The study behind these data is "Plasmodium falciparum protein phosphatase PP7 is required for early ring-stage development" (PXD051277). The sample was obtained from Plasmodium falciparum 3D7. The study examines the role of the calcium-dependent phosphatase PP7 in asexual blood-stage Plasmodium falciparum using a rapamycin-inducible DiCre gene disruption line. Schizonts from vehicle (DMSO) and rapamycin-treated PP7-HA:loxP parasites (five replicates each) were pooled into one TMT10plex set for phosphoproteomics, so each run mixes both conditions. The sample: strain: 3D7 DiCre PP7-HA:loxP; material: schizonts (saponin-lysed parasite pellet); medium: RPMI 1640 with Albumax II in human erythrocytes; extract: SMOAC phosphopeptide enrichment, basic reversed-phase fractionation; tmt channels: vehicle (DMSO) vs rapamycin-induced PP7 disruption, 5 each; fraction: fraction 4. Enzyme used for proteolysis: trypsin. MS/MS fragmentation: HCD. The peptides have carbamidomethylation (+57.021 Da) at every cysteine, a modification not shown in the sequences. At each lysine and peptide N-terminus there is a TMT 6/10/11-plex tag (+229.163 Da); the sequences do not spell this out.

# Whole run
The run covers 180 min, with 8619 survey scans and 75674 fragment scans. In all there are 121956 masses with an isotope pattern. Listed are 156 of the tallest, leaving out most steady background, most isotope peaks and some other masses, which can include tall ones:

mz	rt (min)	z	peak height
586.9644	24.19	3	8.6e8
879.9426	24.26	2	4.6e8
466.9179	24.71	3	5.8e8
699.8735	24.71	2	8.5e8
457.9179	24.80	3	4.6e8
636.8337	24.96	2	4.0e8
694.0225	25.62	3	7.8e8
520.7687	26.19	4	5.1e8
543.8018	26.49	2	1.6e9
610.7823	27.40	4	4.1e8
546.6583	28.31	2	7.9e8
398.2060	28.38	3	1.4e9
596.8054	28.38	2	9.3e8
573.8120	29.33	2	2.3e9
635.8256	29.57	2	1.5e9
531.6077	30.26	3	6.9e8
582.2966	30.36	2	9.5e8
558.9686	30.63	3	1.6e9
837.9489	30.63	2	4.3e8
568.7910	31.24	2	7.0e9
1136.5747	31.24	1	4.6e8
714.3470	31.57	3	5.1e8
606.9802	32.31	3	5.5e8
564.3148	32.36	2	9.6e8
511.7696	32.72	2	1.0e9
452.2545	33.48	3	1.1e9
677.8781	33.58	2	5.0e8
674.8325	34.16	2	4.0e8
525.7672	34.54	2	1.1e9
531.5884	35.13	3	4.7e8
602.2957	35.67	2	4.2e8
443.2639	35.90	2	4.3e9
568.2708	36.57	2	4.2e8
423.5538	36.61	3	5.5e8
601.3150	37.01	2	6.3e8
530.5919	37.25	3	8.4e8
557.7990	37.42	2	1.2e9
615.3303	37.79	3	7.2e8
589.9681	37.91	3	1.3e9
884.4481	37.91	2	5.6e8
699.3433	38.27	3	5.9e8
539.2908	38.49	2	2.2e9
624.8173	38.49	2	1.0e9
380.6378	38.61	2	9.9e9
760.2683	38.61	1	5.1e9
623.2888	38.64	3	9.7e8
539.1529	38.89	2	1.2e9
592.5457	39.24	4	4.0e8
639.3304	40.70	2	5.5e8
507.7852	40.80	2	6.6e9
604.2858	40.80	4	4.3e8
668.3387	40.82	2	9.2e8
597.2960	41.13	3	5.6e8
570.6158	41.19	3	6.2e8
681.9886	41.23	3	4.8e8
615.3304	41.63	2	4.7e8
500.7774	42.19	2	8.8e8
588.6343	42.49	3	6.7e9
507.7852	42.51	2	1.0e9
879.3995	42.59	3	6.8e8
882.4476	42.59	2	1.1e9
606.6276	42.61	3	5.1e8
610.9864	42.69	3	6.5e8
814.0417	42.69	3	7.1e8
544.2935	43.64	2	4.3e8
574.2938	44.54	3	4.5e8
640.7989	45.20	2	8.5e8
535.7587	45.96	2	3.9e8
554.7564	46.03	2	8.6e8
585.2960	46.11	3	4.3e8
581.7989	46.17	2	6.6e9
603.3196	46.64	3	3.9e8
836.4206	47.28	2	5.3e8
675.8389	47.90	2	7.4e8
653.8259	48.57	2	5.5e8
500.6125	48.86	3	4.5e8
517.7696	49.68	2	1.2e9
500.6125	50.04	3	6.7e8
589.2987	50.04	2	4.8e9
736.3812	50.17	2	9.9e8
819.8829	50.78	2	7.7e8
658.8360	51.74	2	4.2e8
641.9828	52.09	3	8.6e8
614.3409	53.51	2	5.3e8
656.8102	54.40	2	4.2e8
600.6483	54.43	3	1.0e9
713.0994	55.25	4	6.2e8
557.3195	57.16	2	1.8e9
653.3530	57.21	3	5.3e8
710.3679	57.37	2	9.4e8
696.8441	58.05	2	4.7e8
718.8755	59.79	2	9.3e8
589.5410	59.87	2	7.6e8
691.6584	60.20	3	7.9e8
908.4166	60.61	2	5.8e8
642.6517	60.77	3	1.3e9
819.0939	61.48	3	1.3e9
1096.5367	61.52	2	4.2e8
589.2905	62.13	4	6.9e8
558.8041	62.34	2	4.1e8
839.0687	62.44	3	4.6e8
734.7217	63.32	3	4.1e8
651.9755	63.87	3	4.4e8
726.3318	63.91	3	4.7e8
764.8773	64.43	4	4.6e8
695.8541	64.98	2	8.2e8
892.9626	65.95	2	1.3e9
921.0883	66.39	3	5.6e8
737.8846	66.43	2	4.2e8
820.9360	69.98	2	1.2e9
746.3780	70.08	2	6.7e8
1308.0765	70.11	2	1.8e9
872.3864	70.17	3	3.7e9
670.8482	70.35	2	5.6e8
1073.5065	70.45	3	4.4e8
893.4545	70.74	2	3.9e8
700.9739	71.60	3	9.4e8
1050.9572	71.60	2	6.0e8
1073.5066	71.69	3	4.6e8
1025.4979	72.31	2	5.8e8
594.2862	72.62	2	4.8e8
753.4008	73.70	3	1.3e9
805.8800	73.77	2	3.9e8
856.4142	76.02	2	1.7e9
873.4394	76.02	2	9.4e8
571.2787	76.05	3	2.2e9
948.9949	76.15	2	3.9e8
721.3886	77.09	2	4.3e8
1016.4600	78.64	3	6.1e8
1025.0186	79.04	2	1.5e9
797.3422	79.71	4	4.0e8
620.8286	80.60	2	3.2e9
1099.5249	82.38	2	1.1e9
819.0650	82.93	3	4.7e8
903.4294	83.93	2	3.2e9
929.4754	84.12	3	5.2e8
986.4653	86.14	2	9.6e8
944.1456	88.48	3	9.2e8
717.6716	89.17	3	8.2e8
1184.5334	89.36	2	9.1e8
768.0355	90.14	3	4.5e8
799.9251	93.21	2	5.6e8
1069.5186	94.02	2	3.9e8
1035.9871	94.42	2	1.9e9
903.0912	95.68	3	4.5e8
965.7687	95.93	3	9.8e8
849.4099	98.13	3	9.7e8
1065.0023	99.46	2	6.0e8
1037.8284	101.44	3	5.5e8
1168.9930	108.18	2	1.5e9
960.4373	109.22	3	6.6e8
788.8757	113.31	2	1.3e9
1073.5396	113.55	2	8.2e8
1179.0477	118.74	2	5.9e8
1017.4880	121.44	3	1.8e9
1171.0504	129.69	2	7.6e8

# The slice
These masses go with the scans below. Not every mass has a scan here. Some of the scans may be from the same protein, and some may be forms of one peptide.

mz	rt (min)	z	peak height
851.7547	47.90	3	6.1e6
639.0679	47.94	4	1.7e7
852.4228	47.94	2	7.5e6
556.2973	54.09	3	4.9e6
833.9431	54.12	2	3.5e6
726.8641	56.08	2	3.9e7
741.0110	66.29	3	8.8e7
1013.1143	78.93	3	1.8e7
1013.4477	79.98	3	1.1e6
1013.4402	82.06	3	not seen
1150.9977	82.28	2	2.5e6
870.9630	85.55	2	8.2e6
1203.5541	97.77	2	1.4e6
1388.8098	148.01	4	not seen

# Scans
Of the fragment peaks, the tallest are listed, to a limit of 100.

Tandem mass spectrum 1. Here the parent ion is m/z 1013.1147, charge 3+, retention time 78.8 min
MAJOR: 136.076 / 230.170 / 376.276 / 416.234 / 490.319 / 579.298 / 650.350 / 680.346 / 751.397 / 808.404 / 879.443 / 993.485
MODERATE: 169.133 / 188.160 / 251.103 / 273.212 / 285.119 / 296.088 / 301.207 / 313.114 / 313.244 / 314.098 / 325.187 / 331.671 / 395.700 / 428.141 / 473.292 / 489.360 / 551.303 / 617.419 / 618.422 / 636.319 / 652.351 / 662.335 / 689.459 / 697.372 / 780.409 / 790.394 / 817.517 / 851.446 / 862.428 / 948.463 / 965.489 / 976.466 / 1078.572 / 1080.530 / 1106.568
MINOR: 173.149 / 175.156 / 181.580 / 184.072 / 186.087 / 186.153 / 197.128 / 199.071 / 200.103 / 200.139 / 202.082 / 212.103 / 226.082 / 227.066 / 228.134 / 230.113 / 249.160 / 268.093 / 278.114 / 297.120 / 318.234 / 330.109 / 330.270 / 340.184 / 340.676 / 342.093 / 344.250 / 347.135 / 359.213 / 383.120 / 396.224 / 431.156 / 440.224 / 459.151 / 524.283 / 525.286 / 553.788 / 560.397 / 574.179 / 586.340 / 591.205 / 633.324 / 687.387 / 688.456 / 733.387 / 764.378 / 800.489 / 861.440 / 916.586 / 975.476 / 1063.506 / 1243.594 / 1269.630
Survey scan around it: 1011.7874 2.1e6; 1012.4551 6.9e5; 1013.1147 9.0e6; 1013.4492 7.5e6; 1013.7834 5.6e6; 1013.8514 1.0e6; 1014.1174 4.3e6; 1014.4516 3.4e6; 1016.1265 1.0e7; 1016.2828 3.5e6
Peptide matches:
#1 ADYTQANLYNS[Phospho]EDYSNQTCNK 85%
#2 ADYTQANLY[Phospho]NSEDYSNQTCNK 5%
Same sequence; the site is what is uncertain.
Interpreted peaks, assuming the first: 376.28 = y1, 490.32 = y2, 650.35 = y3, 751.40 = y4, 1080.53 = y7, 1243.59 = y8, 301.21 = b1, 416.23 = b2, 579.30 = b3, 680.35 = b4, 808.40 = b5, 879.44 = b6, 993.49 = b7, 1106.57 = b8, 1269.63 = b9, 473.29 = y2-NH3, 633.32 = y3-NH3, 733.39 = y4-H2O, 1063.51 = y7-NH3, 662.34 = b4-H2O, 790.39 = b5-H2O, 975.48 = b7-H2O, 976.47 = b7-NH3, 273.21 = a1, 551.30 = a3, 652.35 = a4, 780.41 = a5, 851.45 = a6, 965.49 = a7, 1078.57 = a8, 184.07 = int(SN-H2O), 186.09 = int(AN), 200.10 = int(QA), 200.14 = int(NL-CO), 202.08 = int(SN), 212.10 = int(TQ-H2O), 228.13 = int(NL), 230.11 = int(TQ), 251.10 = int(YS), 278.11 = int(YN), 136.08 = imm(Y), 230.17 = whole tag

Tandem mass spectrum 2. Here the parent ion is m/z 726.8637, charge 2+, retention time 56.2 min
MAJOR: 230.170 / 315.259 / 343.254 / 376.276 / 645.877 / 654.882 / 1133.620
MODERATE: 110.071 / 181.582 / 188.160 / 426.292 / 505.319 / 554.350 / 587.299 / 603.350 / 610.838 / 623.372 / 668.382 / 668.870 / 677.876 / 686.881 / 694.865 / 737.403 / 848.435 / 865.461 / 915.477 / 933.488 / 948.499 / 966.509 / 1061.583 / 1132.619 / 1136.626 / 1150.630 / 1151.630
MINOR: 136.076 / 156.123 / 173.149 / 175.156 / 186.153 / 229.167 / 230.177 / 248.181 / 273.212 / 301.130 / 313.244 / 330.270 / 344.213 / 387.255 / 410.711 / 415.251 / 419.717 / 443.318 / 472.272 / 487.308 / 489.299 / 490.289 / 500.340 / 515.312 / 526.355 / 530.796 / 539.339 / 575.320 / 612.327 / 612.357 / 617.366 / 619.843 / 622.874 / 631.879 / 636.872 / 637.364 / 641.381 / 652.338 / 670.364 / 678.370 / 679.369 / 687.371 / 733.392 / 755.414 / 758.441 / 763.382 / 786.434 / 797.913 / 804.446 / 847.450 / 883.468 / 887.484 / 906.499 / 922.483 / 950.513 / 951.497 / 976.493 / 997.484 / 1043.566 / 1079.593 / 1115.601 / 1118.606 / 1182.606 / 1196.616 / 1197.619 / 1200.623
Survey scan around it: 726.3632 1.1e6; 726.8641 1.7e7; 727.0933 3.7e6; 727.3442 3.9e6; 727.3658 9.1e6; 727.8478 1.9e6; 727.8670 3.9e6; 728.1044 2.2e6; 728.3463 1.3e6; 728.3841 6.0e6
Peptide matches:
#1 LM[Oxidation]QS[Phospho]YEK 99%
Interpreted peaks: 376.28 = y1, 505.32 = y2, 668.38 = y3, 343.25 = b1, 490.29 = b2, 487.31 = y2-H2O, 737.40 = y4-H3PO4, 865.46 = y5-H3PO4, 426.29 = b2-CH4SO, 554.35 = b3-CH4SO, 687.37 = b4-H3PO4, 315.26 = a1, 677.88 = p-H3PO4^2, 694.87 = p-CH4SO^2, 136.08 = imm(Y), 230.17 = whole tag

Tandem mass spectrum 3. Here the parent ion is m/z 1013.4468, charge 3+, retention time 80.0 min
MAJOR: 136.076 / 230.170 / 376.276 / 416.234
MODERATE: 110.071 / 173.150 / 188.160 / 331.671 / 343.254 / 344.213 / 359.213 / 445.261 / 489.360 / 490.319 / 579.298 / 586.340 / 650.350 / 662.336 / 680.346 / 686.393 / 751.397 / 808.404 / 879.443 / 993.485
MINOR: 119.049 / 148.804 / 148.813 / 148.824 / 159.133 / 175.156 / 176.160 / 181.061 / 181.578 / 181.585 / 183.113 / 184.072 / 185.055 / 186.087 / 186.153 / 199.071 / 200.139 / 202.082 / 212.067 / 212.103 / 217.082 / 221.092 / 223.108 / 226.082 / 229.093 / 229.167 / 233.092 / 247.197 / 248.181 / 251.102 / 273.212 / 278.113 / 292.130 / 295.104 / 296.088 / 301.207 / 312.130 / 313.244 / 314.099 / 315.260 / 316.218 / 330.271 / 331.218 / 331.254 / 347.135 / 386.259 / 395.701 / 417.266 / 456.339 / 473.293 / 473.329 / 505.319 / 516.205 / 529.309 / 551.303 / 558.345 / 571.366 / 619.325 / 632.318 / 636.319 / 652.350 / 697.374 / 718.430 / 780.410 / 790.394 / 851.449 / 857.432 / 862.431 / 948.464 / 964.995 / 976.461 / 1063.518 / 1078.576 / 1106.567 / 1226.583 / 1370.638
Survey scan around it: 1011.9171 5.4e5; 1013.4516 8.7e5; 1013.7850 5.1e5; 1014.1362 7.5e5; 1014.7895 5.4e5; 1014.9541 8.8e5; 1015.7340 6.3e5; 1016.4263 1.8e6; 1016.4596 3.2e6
Peptide matches:
#1 ADYTQANLY[Phospho]NSEDYSNQ[Deamidated]TCNK 30%
#2 ADYTQANLYNSEDYSNQT[Phospho]CNK picked at isotope +1 15%
#3 ADYTQANLY[Phospho]NSEDYSN[Deamidated]QTCNK 15%
#4 ADYTQANLYNS[Phospho]EDYSNQTCNK picked at isotope +1 10%
Interpreted peaks, assuming the first: 376.28 = y1, 490.32 = y2, 650.35 = y3, 751.40 = y4, 301.21 = b1, 416.23 = b2, 579.30 = b3, 680.35 = b4, 808.40 = b5, 879.44 = b6, 993.49 = b7, 1106.57 = b8, 473.29 = y2-NH3, 662.34 = b4-H2O, 790.39 = b5-H2O, 976.46 = b7-NH3, 273.21 = a1, 551.30 = a3, 652.35 = a4, 780.41 = a5, 851.45 = a6, 1078.58 = a8, 136.08 = imm(Y), 230.17 = whole tag

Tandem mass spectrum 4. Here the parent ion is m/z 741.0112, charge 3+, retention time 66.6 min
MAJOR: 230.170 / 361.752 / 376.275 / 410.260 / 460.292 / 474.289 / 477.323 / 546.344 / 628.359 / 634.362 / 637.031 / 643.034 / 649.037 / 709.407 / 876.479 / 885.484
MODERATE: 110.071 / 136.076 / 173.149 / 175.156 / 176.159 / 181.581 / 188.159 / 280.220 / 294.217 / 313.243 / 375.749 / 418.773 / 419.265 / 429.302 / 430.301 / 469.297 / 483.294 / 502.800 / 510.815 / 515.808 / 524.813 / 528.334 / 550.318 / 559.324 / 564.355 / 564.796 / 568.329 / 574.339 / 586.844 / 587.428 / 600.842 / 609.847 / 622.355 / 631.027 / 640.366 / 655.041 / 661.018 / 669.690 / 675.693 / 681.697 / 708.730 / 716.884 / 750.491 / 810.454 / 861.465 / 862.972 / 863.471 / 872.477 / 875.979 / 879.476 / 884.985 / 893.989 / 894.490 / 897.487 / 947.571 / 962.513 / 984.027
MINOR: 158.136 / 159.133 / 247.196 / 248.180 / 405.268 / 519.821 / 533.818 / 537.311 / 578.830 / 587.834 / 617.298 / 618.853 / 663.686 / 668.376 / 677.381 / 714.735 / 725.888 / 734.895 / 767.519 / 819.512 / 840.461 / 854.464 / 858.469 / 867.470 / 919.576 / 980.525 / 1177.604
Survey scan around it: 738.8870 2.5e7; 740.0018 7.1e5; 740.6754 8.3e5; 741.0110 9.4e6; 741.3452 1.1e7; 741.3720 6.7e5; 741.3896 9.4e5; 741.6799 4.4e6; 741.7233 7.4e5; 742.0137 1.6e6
Peptide matches:
#1 KYS[Phospho]QT[Phospho]STYS[Phospho]TK 70%
#2 KYS[Phospho]QT[Phospho]ST[Phospho]YSTK 15%
Same sequence; the site is what is uncertain.
Interpreted peaks, assuming the first: 376.28 = y1, 477.32 = y2, 587.43 = b1, 294.22 = b1^2, 750.49 = b2, 375.75 = b2^2, 460.29 = y2-NH3, 546.34 = y3-H3PO4, 709.41 = y4-H3PO4, 810.45 = y5-H3PO4, 897.49 = y6-H3PO4, 819.51 = b3-H3PO4, 410.26 = b3-H3PO4^2, 947.57 = b4-H3PO4, 474.29 = b4-H3PO4^2, 564.80 = b5-H3PO4^2, 136.08 = imm(Y), 230.17 = whole tag

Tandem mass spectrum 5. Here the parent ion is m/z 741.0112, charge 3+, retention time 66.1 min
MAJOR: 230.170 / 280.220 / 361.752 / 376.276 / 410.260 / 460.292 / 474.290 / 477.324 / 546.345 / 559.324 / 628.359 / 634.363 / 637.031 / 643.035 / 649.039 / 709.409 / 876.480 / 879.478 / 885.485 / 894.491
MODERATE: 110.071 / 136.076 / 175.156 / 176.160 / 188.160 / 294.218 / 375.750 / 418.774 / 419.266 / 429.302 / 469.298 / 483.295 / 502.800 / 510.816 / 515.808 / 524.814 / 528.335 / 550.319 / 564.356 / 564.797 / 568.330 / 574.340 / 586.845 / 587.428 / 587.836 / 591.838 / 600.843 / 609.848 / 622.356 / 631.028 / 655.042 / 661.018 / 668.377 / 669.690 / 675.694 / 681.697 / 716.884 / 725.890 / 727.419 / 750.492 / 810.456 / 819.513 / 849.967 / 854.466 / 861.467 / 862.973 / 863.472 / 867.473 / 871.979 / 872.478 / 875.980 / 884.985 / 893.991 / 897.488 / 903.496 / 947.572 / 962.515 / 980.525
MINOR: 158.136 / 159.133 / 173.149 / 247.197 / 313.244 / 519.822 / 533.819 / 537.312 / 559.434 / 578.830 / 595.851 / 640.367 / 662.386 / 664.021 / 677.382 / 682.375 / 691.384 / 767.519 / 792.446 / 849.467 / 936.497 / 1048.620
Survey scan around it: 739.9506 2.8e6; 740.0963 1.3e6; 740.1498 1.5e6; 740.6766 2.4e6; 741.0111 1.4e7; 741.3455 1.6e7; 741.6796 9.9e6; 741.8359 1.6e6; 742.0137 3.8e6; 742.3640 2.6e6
Peptide matches:
#1 KYS[Phospho]QTS[Phospho]T[Phospho]YSTK 40%
#2 KYS[Phospho]QT[Phospho]ST[Phospho]YSTK 30%
#3 KYSQT[Phospho]S[Phospho]T[Phospho]YSTK 10%
#4 KYS[Phospho]QT[Phospho]S[Phospho]TYSTK 5%
Same sequence; the site is what is uncertain.
Interpreted peaks, assuming the first: 376.28 = y1, 477.32 = y2, 564.36 = y3, 727.42 = y4, 587.43 = b1, 294.22 = b1^2, 750.49 = b2, 375.75 = b2^2, 460.29 = y2-NH3, 546.35 = y3-H2O, 709.41 = y4-H2O, 810.46 = y5-H3PO4, 819.51 = b3-H3PO4, 410.26 = b3-H3PO4^2, 947.57 = b4-H3PO4, 474.29 = b4-H3PO4^2, 1048.62 = b5-H3PO4, 524.81 = b5-H3PO4^2, 564.80 = b5-H2O^2, 559.43 = a1, 136.08 = imm(Y), 230.17 = whole tag

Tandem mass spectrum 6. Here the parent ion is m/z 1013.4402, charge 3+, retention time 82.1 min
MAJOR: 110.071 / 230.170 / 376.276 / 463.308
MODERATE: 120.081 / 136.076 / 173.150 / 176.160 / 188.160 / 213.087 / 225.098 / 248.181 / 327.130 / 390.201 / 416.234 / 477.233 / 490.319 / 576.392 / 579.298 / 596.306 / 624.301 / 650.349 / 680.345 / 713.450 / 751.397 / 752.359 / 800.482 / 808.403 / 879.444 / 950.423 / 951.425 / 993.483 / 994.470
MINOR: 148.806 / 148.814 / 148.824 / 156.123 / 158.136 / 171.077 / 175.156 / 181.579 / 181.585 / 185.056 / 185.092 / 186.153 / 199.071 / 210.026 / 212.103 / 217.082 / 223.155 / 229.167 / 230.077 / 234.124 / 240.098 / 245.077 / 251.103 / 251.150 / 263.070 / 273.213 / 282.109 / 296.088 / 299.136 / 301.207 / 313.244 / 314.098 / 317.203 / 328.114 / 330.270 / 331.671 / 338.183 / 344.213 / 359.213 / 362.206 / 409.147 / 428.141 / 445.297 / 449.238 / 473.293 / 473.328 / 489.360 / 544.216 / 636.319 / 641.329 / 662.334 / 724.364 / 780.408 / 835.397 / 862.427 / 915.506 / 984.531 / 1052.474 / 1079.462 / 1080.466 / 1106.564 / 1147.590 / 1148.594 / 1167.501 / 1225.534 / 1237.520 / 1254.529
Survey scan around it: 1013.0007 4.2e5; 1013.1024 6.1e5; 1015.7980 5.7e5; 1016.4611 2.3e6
Peptide matches:
#1 ADYTQANLY[Phospho]NSEDYSNQ[Deamidated]TCNK 45%
#2 ADYTQANLY[Phospho]NSEDYSN[Deamidated]QTCNK 40%
Interpreted peaks, assuming the first: 376.28 = y1, 490.32 = y2, 650.35 = y3, 751.40 = y4, 301.21 = b1, 416.23 = b2, 579.30 = b3, 680.35 = b4, 808.40 = b5, 879.44 = b6, 993.48 = b7, 1106.56 = b8, 473.29 = y2-NH3, 662.33 = b4-H2O, 273.21 = a1, 780.41 = a5, 136.08 = imm(Y), 230.17 = whole tag

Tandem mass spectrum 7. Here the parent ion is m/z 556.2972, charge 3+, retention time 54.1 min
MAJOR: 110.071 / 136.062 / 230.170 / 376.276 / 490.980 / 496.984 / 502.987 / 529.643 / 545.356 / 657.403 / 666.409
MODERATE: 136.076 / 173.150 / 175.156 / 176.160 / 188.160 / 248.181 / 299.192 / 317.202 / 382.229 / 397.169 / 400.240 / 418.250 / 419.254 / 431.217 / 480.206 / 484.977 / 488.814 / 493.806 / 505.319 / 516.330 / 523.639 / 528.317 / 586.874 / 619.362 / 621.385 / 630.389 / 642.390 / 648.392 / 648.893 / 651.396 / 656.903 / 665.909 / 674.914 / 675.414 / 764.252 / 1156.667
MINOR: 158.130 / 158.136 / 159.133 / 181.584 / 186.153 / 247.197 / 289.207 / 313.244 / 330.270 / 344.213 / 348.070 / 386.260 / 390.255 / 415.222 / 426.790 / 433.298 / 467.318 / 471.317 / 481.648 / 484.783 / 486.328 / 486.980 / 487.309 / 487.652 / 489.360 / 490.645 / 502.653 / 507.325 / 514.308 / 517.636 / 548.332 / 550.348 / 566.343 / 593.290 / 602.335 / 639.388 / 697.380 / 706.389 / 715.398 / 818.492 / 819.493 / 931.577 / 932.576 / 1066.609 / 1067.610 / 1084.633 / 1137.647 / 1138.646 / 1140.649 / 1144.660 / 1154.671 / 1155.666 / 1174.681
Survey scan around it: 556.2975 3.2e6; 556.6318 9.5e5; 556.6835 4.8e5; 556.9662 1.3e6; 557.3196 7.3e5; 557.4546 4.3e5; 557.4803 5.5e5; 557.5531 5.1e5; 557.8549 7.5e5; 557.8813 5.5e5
Peptide matches:
#1 S[Phospho]T[Phospho]LKNEK 90%
Interpreted peaks: 376.28 = y1, 505.32 = y2, 619.36 = y3, 488.81 = y4^2, 545.36 = y5^2, 397.17 = b1, 487.31 = y2-H2O, 602.34 = y3-NH3, 586.87 = y6-H3PO4^2, 480.21 = b2-H3PO4, 593.29 = b3-H3PO4, 523.64 = p-H3PO4^3, 230.17 = whole tag

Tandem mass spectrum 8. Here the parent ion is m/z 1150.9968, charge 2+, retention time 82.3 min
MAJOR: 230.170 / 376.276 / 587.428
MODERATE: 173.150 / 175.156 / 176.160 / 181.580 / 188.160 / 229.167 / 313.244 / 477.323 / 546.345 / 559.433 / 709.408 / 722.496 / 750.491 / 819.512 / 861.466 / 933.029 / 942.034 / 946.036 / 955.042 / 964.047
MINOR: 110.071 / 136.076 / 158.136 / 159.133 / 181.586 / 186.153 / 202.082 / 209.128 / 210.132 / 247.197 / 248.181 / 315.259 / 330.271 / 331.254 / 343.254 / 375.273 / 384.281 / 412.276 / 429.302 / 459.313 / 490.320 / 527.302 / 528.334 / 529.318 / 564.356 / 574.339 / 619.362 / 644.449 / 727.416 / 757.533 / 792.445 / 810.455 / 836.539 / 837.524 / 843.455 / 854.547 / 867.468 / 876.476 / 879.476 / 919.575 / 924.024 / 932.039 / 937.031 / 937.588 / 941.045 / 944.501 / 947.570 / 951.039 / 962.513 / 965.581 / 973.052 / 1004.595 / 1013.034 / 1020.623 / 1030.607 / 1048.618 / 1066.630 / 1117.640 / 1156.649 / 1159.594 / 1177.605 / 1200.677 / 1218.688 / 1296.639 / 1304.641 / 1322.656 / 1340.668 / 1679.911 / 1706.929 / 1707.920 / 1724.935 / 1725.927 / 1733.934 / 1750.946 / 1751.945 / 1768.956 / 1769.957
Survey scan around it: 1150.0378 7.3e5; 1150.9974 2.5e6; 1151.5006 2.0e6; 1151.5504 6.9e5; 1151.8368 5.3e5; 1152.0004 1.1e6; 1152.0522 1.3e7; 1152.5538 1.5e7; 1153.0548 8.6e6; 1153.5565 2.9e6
Peptide matches:
#1 KYSQT[Phospho]S[Phospho]T[Phospho]YS[Phospho]TK 50%
#2 KYS[Phospho]QT[Phospho]S[Phospho]T[Phospho]YSTK 25%
#3 KYSQTS[Phospho]T[Phospho]Y[Phospho]S[Phospho]TK 10%
#4 KYSQT[Phospho]S[Phospho]T[Phospho]Y[Phospho]STK 5%
Same sequence; the site is what is uncertain.
Interpreted peaks, assuming the first: 376.28 = y1, 477.32 = y2, 587.43 = b1, 750.49 = b2, 837.52 = b3, 965.58 = b4, 459.31 = y2-H2O, 546.35 = y3-H3PO4, 709.41 = y4-H3PO4, 819.51 = b3-H2O, 947.57 = b4-H2O, 1048.62 = b5-H3PO4, 559.43 = a1, 722.50 = a2, 937.59 = a4, 136.08 = imm(Y), 230.17 = whole tag

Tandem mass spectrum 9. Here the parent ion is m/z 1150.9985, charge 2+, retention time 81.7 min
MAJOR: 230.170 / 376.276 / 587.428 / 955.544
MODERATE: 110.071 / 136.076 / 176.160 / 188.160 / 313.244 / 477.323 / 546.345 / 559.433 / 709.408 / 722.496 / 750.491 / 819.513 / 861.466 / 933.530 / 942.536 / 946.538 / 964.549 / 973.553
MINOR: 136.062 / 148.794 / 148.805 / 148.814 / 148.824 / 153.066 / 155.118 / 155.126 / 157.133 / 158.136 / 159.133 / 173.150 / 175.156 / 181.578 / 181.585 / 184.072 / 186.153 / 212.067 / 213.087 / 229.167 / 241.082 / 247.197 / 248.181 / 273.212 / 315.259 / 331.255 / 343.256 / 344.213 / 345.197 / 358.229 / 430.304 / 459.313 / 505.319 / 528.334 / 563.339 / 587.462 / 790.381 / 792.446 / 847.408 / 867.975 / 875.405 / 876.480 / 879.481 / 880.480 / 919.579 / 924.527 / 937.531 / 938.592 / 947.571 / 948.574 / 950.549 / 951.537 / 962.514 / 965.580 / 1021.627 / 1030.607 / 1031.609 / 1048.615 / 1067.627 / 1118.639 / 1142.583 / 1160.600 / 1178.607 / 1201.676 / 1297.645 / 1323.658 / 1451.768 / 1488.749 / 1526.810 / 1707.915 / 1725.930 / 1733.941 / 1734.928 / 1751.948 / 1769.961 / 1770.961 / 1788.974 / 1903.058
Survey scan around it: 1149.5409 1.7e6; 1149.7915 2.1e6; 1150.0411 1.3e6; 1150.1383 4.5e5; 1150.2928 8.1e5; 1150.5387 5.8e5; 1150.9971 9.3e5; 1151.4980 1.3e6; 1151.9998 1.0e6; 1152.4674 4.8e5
Peptide matches:
#1 KYSQT[Phospho]S[Phospho]T[Phospho]YS[Phospho]TK 60%
#2 KYS[Phospho]QTS[Phospho]T[Phospho]YS[Phospho]TK 25%
Same sequence; the site is what is uncertain.
Interpreted peaks, assuming the first: 376.28 = y1, 477.32 = y2, 587.43 = b1, 750.49 = b2, 965.58 = b4, 459.31 = y2-H2O, 546.35 = y3-H3PO4, 709.41 = y4-H3PO4, 819.51 = b3-H2O, 947.57 = b4-H2O, 1048.62 = b5-H3PO4, 559.43 = a1, 722.50 = a2, 136.08 = imm(Y), 230.17 = whole tag

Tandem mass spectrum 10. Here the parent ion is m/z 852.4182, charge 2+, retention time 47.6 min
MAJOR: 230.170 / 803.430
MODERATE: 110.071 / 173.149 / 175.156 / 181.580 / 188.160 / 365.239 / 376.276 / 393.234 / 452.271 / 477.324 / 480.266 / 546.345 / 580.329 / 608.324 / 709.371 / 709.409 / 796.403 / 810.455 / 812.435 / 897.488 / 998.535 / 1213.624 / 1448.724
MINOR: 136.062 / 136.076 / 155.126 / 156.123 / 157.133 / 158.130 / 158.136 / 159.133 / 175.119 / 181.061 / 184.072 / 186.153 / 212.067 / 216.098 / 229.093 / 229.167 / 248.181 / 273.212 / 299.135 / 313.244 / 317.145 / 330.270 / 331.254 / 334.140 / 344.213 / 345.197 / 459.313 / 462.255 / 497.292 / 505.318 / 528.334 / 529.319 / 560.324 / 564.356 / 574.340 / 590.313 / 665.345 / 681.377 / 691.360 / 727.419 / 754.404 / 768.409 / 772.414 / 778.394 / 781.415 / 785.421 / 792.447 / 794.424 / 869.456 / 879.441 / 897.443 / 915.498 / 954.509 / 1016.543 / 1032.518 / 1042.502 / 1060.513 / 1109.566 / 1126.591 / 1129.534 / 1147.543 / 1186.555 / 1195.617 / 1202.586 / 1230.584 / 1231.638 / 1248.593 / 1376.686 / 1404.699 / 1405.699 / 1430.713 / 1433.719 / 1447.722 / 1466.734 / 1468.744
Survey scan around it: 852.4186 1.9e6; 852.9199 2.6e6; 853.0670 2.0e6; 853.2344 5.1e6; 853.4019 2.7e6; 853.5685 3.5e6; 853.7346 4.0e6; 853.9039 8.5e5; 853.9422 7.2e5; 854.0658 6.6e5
Peptide matches:
#1 YSQTSTYS[Phospho]TK 70%
#2 YSQTST[Phospho]YSTK 20%
#3 YSQTSTYST[Phospho]K 5%
Same sequence; the site is what is uncertain.
Interpreted peaks, assuming the first: 376.28 = y1, 477.32 = y2, 393.23 = b1, 480.27 = b2, 608.32 = b3, 709.37 = b4, 796.40 = b5, 897.44 = b6, 1060.51 = b7, 459.31 = y2-H2O, 546.35 = y3-H3PO4, 709.41 = y4-H3PO4, 810.46 = y5-H3PO4, 897.49 = y6-H3PO4, 998.54 = y7-H3PO4, 1126.59 = y8-H3PO4, 1213.62 = y9-H3PO4, 462.26 = b2-H2O, 590.31 = b3-H2O, 691.36 = b4-H2O, 778.39 = b5-H2O, 879.44 = b6-H2O, 1042.50 = b7-H2O, 1129.53 = b8-H3PO4, 1230.58 = b9-H3PO4, 365.24 = a1, 452.27 = a2, 580.33 = a3, 681.38 = a4, 768.41 = a5, 869.46 = a6, 1032.52 = a7, 803.43 = p-H3PO4^2, 216.10 = int(SQ), 299.14 = int(SQT-H2O), 317.15 = int(SQT), 136.08 = imm(Y), 230.17 = whole tag

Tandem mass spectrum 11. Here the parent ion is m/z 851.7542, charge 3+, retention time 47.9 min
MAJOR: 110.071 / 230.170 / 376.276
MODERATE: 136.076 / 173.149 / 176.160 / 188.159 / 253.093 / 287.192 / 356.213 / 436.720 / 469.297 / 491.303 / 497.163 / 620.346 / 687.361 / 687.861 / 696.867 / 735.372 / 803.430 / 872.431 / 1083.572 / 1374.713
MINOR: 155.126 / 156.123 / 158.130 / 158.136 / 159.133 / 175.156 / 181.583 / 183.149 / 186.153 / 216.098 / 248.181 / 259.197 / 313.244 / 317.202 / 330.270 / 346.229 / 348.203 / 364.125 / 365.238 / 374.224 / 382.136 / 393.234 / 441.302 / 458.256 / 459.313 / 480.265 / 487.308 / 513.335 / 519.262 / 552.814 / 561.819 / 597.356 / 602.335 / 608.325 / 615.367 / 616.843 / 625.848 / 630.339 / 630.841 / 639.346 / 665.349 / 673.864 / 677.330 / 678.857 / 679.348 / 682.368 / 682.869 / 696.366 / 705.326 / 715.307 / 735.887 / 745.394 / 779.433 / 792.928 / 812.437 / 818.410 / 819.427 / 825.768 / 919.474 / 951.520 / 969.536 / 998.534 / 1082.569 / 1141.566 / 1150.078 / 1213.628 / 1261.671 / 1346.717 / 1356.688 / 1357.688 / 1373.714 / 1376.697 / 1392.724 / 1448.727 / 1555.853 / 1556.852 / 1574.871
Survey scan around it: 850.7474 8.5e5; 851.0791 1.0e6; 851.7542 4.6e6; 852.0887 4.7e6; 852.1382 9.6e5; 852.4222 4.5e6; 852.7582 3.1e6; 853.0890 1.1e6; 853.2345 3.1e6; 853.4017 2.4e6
Peptide matches:
#1 GSIQRT[Phospho]NYQNPIHDEDK 95%
Interpreted peaks: 376.28 = y1, 491.30 = y2, 620.35 = y3, 735.37 = y4, 872.43 = y5, 436.72 = y5^2, 1082.57 = y7, 287.19 = b1, 374.22 = b2, 487.31 = b3, 615.37 = b4, 602.34 = y3-H2O, 356.21 = b2-H2O, 469.30 = b3-H2O, 597.36 = b4-H2O, 630.34 = b9-H3PO4^2, 1373.71 = b10-H3PO4, 687.36 = b10-H3PO4^2, 735.89 = b11-H3PO4^2, 259.20 = a1, 346.23 = a2, 459.31 = a3, 348.20 = int(PIH), 364.13 = int(HDE-H2O), 382.14 = int(HDE), 497.16 = int(HDED), 110.07 = imm(H), 136.08 = imm(Y), 230.17 = whole tag, 630.84 = b9-H3PO4^2 13C, 1083.57 = y7 13C

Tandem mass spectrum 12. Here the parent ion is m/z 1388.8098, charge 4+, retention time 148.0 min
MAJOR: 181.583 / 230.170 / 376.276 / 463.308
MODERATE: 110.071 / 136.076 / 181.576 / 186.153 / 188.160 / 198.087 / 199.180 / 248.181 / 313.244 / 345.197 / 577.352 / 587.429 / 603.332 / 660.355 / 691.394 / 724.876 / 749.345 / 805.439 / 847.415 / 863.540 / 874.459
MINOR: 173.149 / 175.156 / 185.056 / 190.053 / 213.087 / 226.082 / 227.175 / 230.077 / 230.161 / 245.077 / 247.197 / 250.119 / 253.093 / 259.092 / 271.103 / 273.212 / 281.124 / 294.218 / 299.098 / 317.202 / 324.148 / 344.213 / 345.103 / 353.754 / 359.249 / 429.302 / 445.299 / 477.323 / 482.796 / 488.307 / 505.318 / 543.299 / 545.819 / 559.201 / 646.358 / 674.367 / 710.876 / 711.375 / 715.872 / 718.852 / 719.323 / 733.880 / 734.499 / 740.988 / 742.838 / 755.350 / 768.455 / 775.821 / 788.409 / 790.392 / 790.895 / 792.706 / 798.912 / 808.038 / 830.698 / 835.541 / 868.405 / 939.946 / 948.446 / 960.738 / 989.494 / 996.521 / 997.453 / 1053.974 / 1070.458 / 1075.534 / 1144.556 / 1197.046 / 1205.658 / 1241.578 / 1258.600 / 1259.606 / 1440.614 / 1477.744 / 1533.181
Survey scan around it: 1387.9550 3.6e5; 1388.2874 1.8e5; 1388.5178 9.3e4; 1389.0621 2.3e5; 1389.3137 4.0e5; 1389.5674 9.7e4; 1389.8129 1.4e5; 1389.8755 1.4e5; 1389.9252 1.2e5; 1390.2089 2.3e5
Peptide matches:
#1 KFETGS[Phospho]DNEMNSDDNM[Oxidation]MVDDDNVLLIDENY[Phospho]NS[Phospho]SNS[Phospho]NNNSK 35%
#2 KFETGS[Phospho]DNEMNS[Phospho]DDNM[Oxidation]MVDDDNVLLIDENYNS[Phospho]SNS[Phospho]NNNSK 10%
#3 KFETGS[Phospho]DNEMNSDDNM[Oxidation]MVDDDNVLLIDENY[Phospho]NS[Phospho]S[Phospho]NSNNNSK 10%
#4 KFETGS[Phospho]DNEMNSDDNM[Oxidation]MVDDDNVLLIDENYNS[Phospho]S[Phospho]NS[Phospho]NNNSK 10%
Same sequence; the site is what is uncertain.
Interpreted peaks, assuming the first: 376.28 = y1, 463.31 = y2, 577.35 = y3, 691.39 = y4, 805.44 = y5, 587.43 = b1, 294.22 = b1^2, 734.50 = b2, 863.54 = b3, 482.80 = b4^2, 359.25 = y1-NH3, 445.30 = y2-H2O, 674.37 = y4-NH3, 788.41 = y5-NH3, 874.46 = y6-H3PO4, 1075.53 = y8-H3PO4, 545.82 = b6-H3PO4^2, 1205.66 = b7-H3PO4, 603.33 = b7-H3PO4^2, 660.36 = b8-H3PO4^2, 724.88 = b9-H3PO4^2, 790.39 = b10-H3PO4^2, 847.42 = b11-H3PO4^2, 948.45 = b13-H3PO4^2, 835.54 = a3, 345.10 = int(DDN), 136.08 = imm(Y), 230.17 = whole tag, 790.90 = b10-H3PO4^2 13C

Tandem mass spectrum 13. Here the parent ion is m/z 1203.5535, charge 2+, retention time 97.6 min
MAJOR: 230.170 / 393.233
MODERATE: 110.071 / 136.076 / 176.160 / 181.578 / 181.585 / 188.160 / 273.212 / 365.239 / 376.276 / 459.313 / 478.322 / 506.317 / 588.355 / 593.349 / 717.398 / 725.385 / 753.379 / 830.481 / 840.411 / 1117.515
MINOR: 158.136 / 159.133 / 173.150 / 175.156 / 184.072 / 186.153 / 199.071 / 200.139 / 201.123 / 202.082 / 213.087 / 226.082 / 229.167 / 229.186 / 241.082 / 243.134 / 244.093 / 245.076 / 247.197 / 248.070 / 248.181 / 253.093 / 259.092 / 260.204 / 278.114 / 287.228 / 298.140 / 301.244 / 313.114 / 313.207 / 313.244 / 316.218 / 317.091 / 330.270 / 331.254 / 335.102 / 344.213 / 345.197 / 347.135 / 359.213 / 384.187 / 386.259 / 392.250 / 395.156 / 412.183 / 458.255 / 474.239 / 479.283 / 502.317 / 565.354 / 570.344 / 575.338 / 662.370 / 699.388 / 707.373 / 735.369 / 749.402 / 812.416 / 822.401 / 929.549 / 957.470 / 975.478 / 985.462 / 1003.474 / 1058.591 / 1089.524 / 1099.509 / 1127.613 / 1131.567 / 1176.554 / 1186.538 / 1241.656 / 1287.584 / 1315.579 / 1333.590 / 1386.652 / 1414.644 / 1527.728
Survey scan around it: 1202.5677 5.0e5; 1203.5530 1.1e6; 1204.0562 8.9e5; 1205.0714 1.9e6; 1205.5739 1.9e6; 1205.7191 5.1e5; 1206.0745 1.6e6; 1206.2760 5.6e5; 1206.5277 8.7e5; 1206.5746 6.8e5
Peptide matches:
#1 YLSCSYNS[Phospho]EVLEEM[Oxidation]K 99%
Interpreted peaks: 376.28 = y1, 393.23 = b1, 506.32 = b2, 593.35 = b3, 753.38 = b4, 840.41 = b5, 1003.47 = b6, 1117.52 = b7, 459.31 = y2-CH4SO, 588.36 = y3-CH4SO, 717.40 = y4-CH4SO, 830.48 = y5-CH4SO, 929.55 = y6-CH4SO, 1058.59 = y7-CH4SO, 575.34 = b3-H2O, 735.37 = b4-H2O, 822.40 = b5-H2O, 985.46 = b6-H2O, 1099.51 = b7-H2O, 1186.54 = b8-H3PO4, 1315.58 = b9-H3PO4, 1414.64 = b10-H3PO4, 1527.73 = b11-H3PO4, 365.24 = a1, 478.32 = a2, 565.35 = a3, 725.39 = a4, 812.42 = a5, 975.48 = a6, 1089.52 = a7, 317.09 = int(SCS-H2O), 335.10 = int(SCS), 136.08 = imm(Y), 230.17 = whole tag

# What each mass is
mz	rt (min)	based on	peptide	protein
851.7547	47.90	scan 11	GSIQRT[Phospho]NYQNPIHDEDK	Alpha/beta-hydrolase, putative (A0A5K1K859)
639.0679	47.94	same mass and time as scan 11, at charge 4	GSIQRT[Phospho]NYQNPIHDEDK	Alpha/beta-hydrolase, putative (A0A5K1K859)
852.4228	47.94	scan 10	YSQTSTYS[Phospho]TK (site uncertain)	Alpha/beta-hydrolase, putative (A0A5K1K859)
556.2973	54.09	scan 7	S[Phospho]T[Phospho]LKNEK	Alpha/beta-hydrolase, putative (A0A5K1K859)
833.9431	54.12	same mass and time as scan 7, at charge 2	S[Phospho]T[Phospho]LKNEK	Alpha/beta-hydrolase, putative (A0A5K1K859)
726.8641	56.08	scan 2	LM[Oxidation]QS[Phospho]YEK	Alpha/beta-hydrolase, putative (A0A5K1K859)
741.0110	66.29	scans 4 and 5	KYS[Phospho]QT[Phospho]STYS[Phospho]TK (site uncertain)	Alpha/beta-hydrolase, putative (A0A5K1K859)
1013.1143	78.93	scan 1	ADYTQANLYNS[Phospho]EDYSNQTCNK (site uncertain)	Alpha/beta-hydrolase, putative (A0A5K1K859)
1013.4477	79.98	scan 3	ADYTQANLY[Phospho]NSEDYSNQ[Deamidated]TCNK (only a guess)	Alpha/beta-hydrolase, putative (A0A5K1K859), if the peptide is right
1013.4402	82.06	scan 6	ADYTQANLY[Phospho]NSEDYSNQ[Deamidated]TCNK (uncertain)	Alpha/beta-hydrolase, putative (A0A5K1K859)
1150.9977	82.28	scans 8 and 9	KYSQT[Phospho]S[Phospho]T[Phospho]YS[Phospho]TK (site uncertain)	Alpha/beta-hydrolase, putative (A0A5K1K859)
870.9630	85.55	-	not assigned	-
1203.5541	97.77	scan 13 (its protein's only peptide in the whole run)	YLSCSYNS[Phospho]EVLEEM[Oxidation]K	XTBD domain-containing protein, putative (Q8IIA5) (rests on one peptide)
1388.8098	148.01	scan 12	KFETGS[Phospho]DNEMNSDDNM[Oxidation]MVDDDNVLLIDENY[Phospho]NS[Phospho]SNS[Phospho]NNNSK (only a guess)	Alpha/beta-hydrolase, putative (A0A5K1K859), if the peptide is right

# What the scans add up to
- Scans 1, 2, 4, 5, 6, 7, 8, 9, 10 and 11: 6 peptides of Alpha/beta-hydrolase, putative (PF3D7_1328500, A0A5K1K859). These scans cover residues 703-713, 868-884, 890-917 and 929-935 of its 1004 residues. Scans 3 and 12 may belong here too.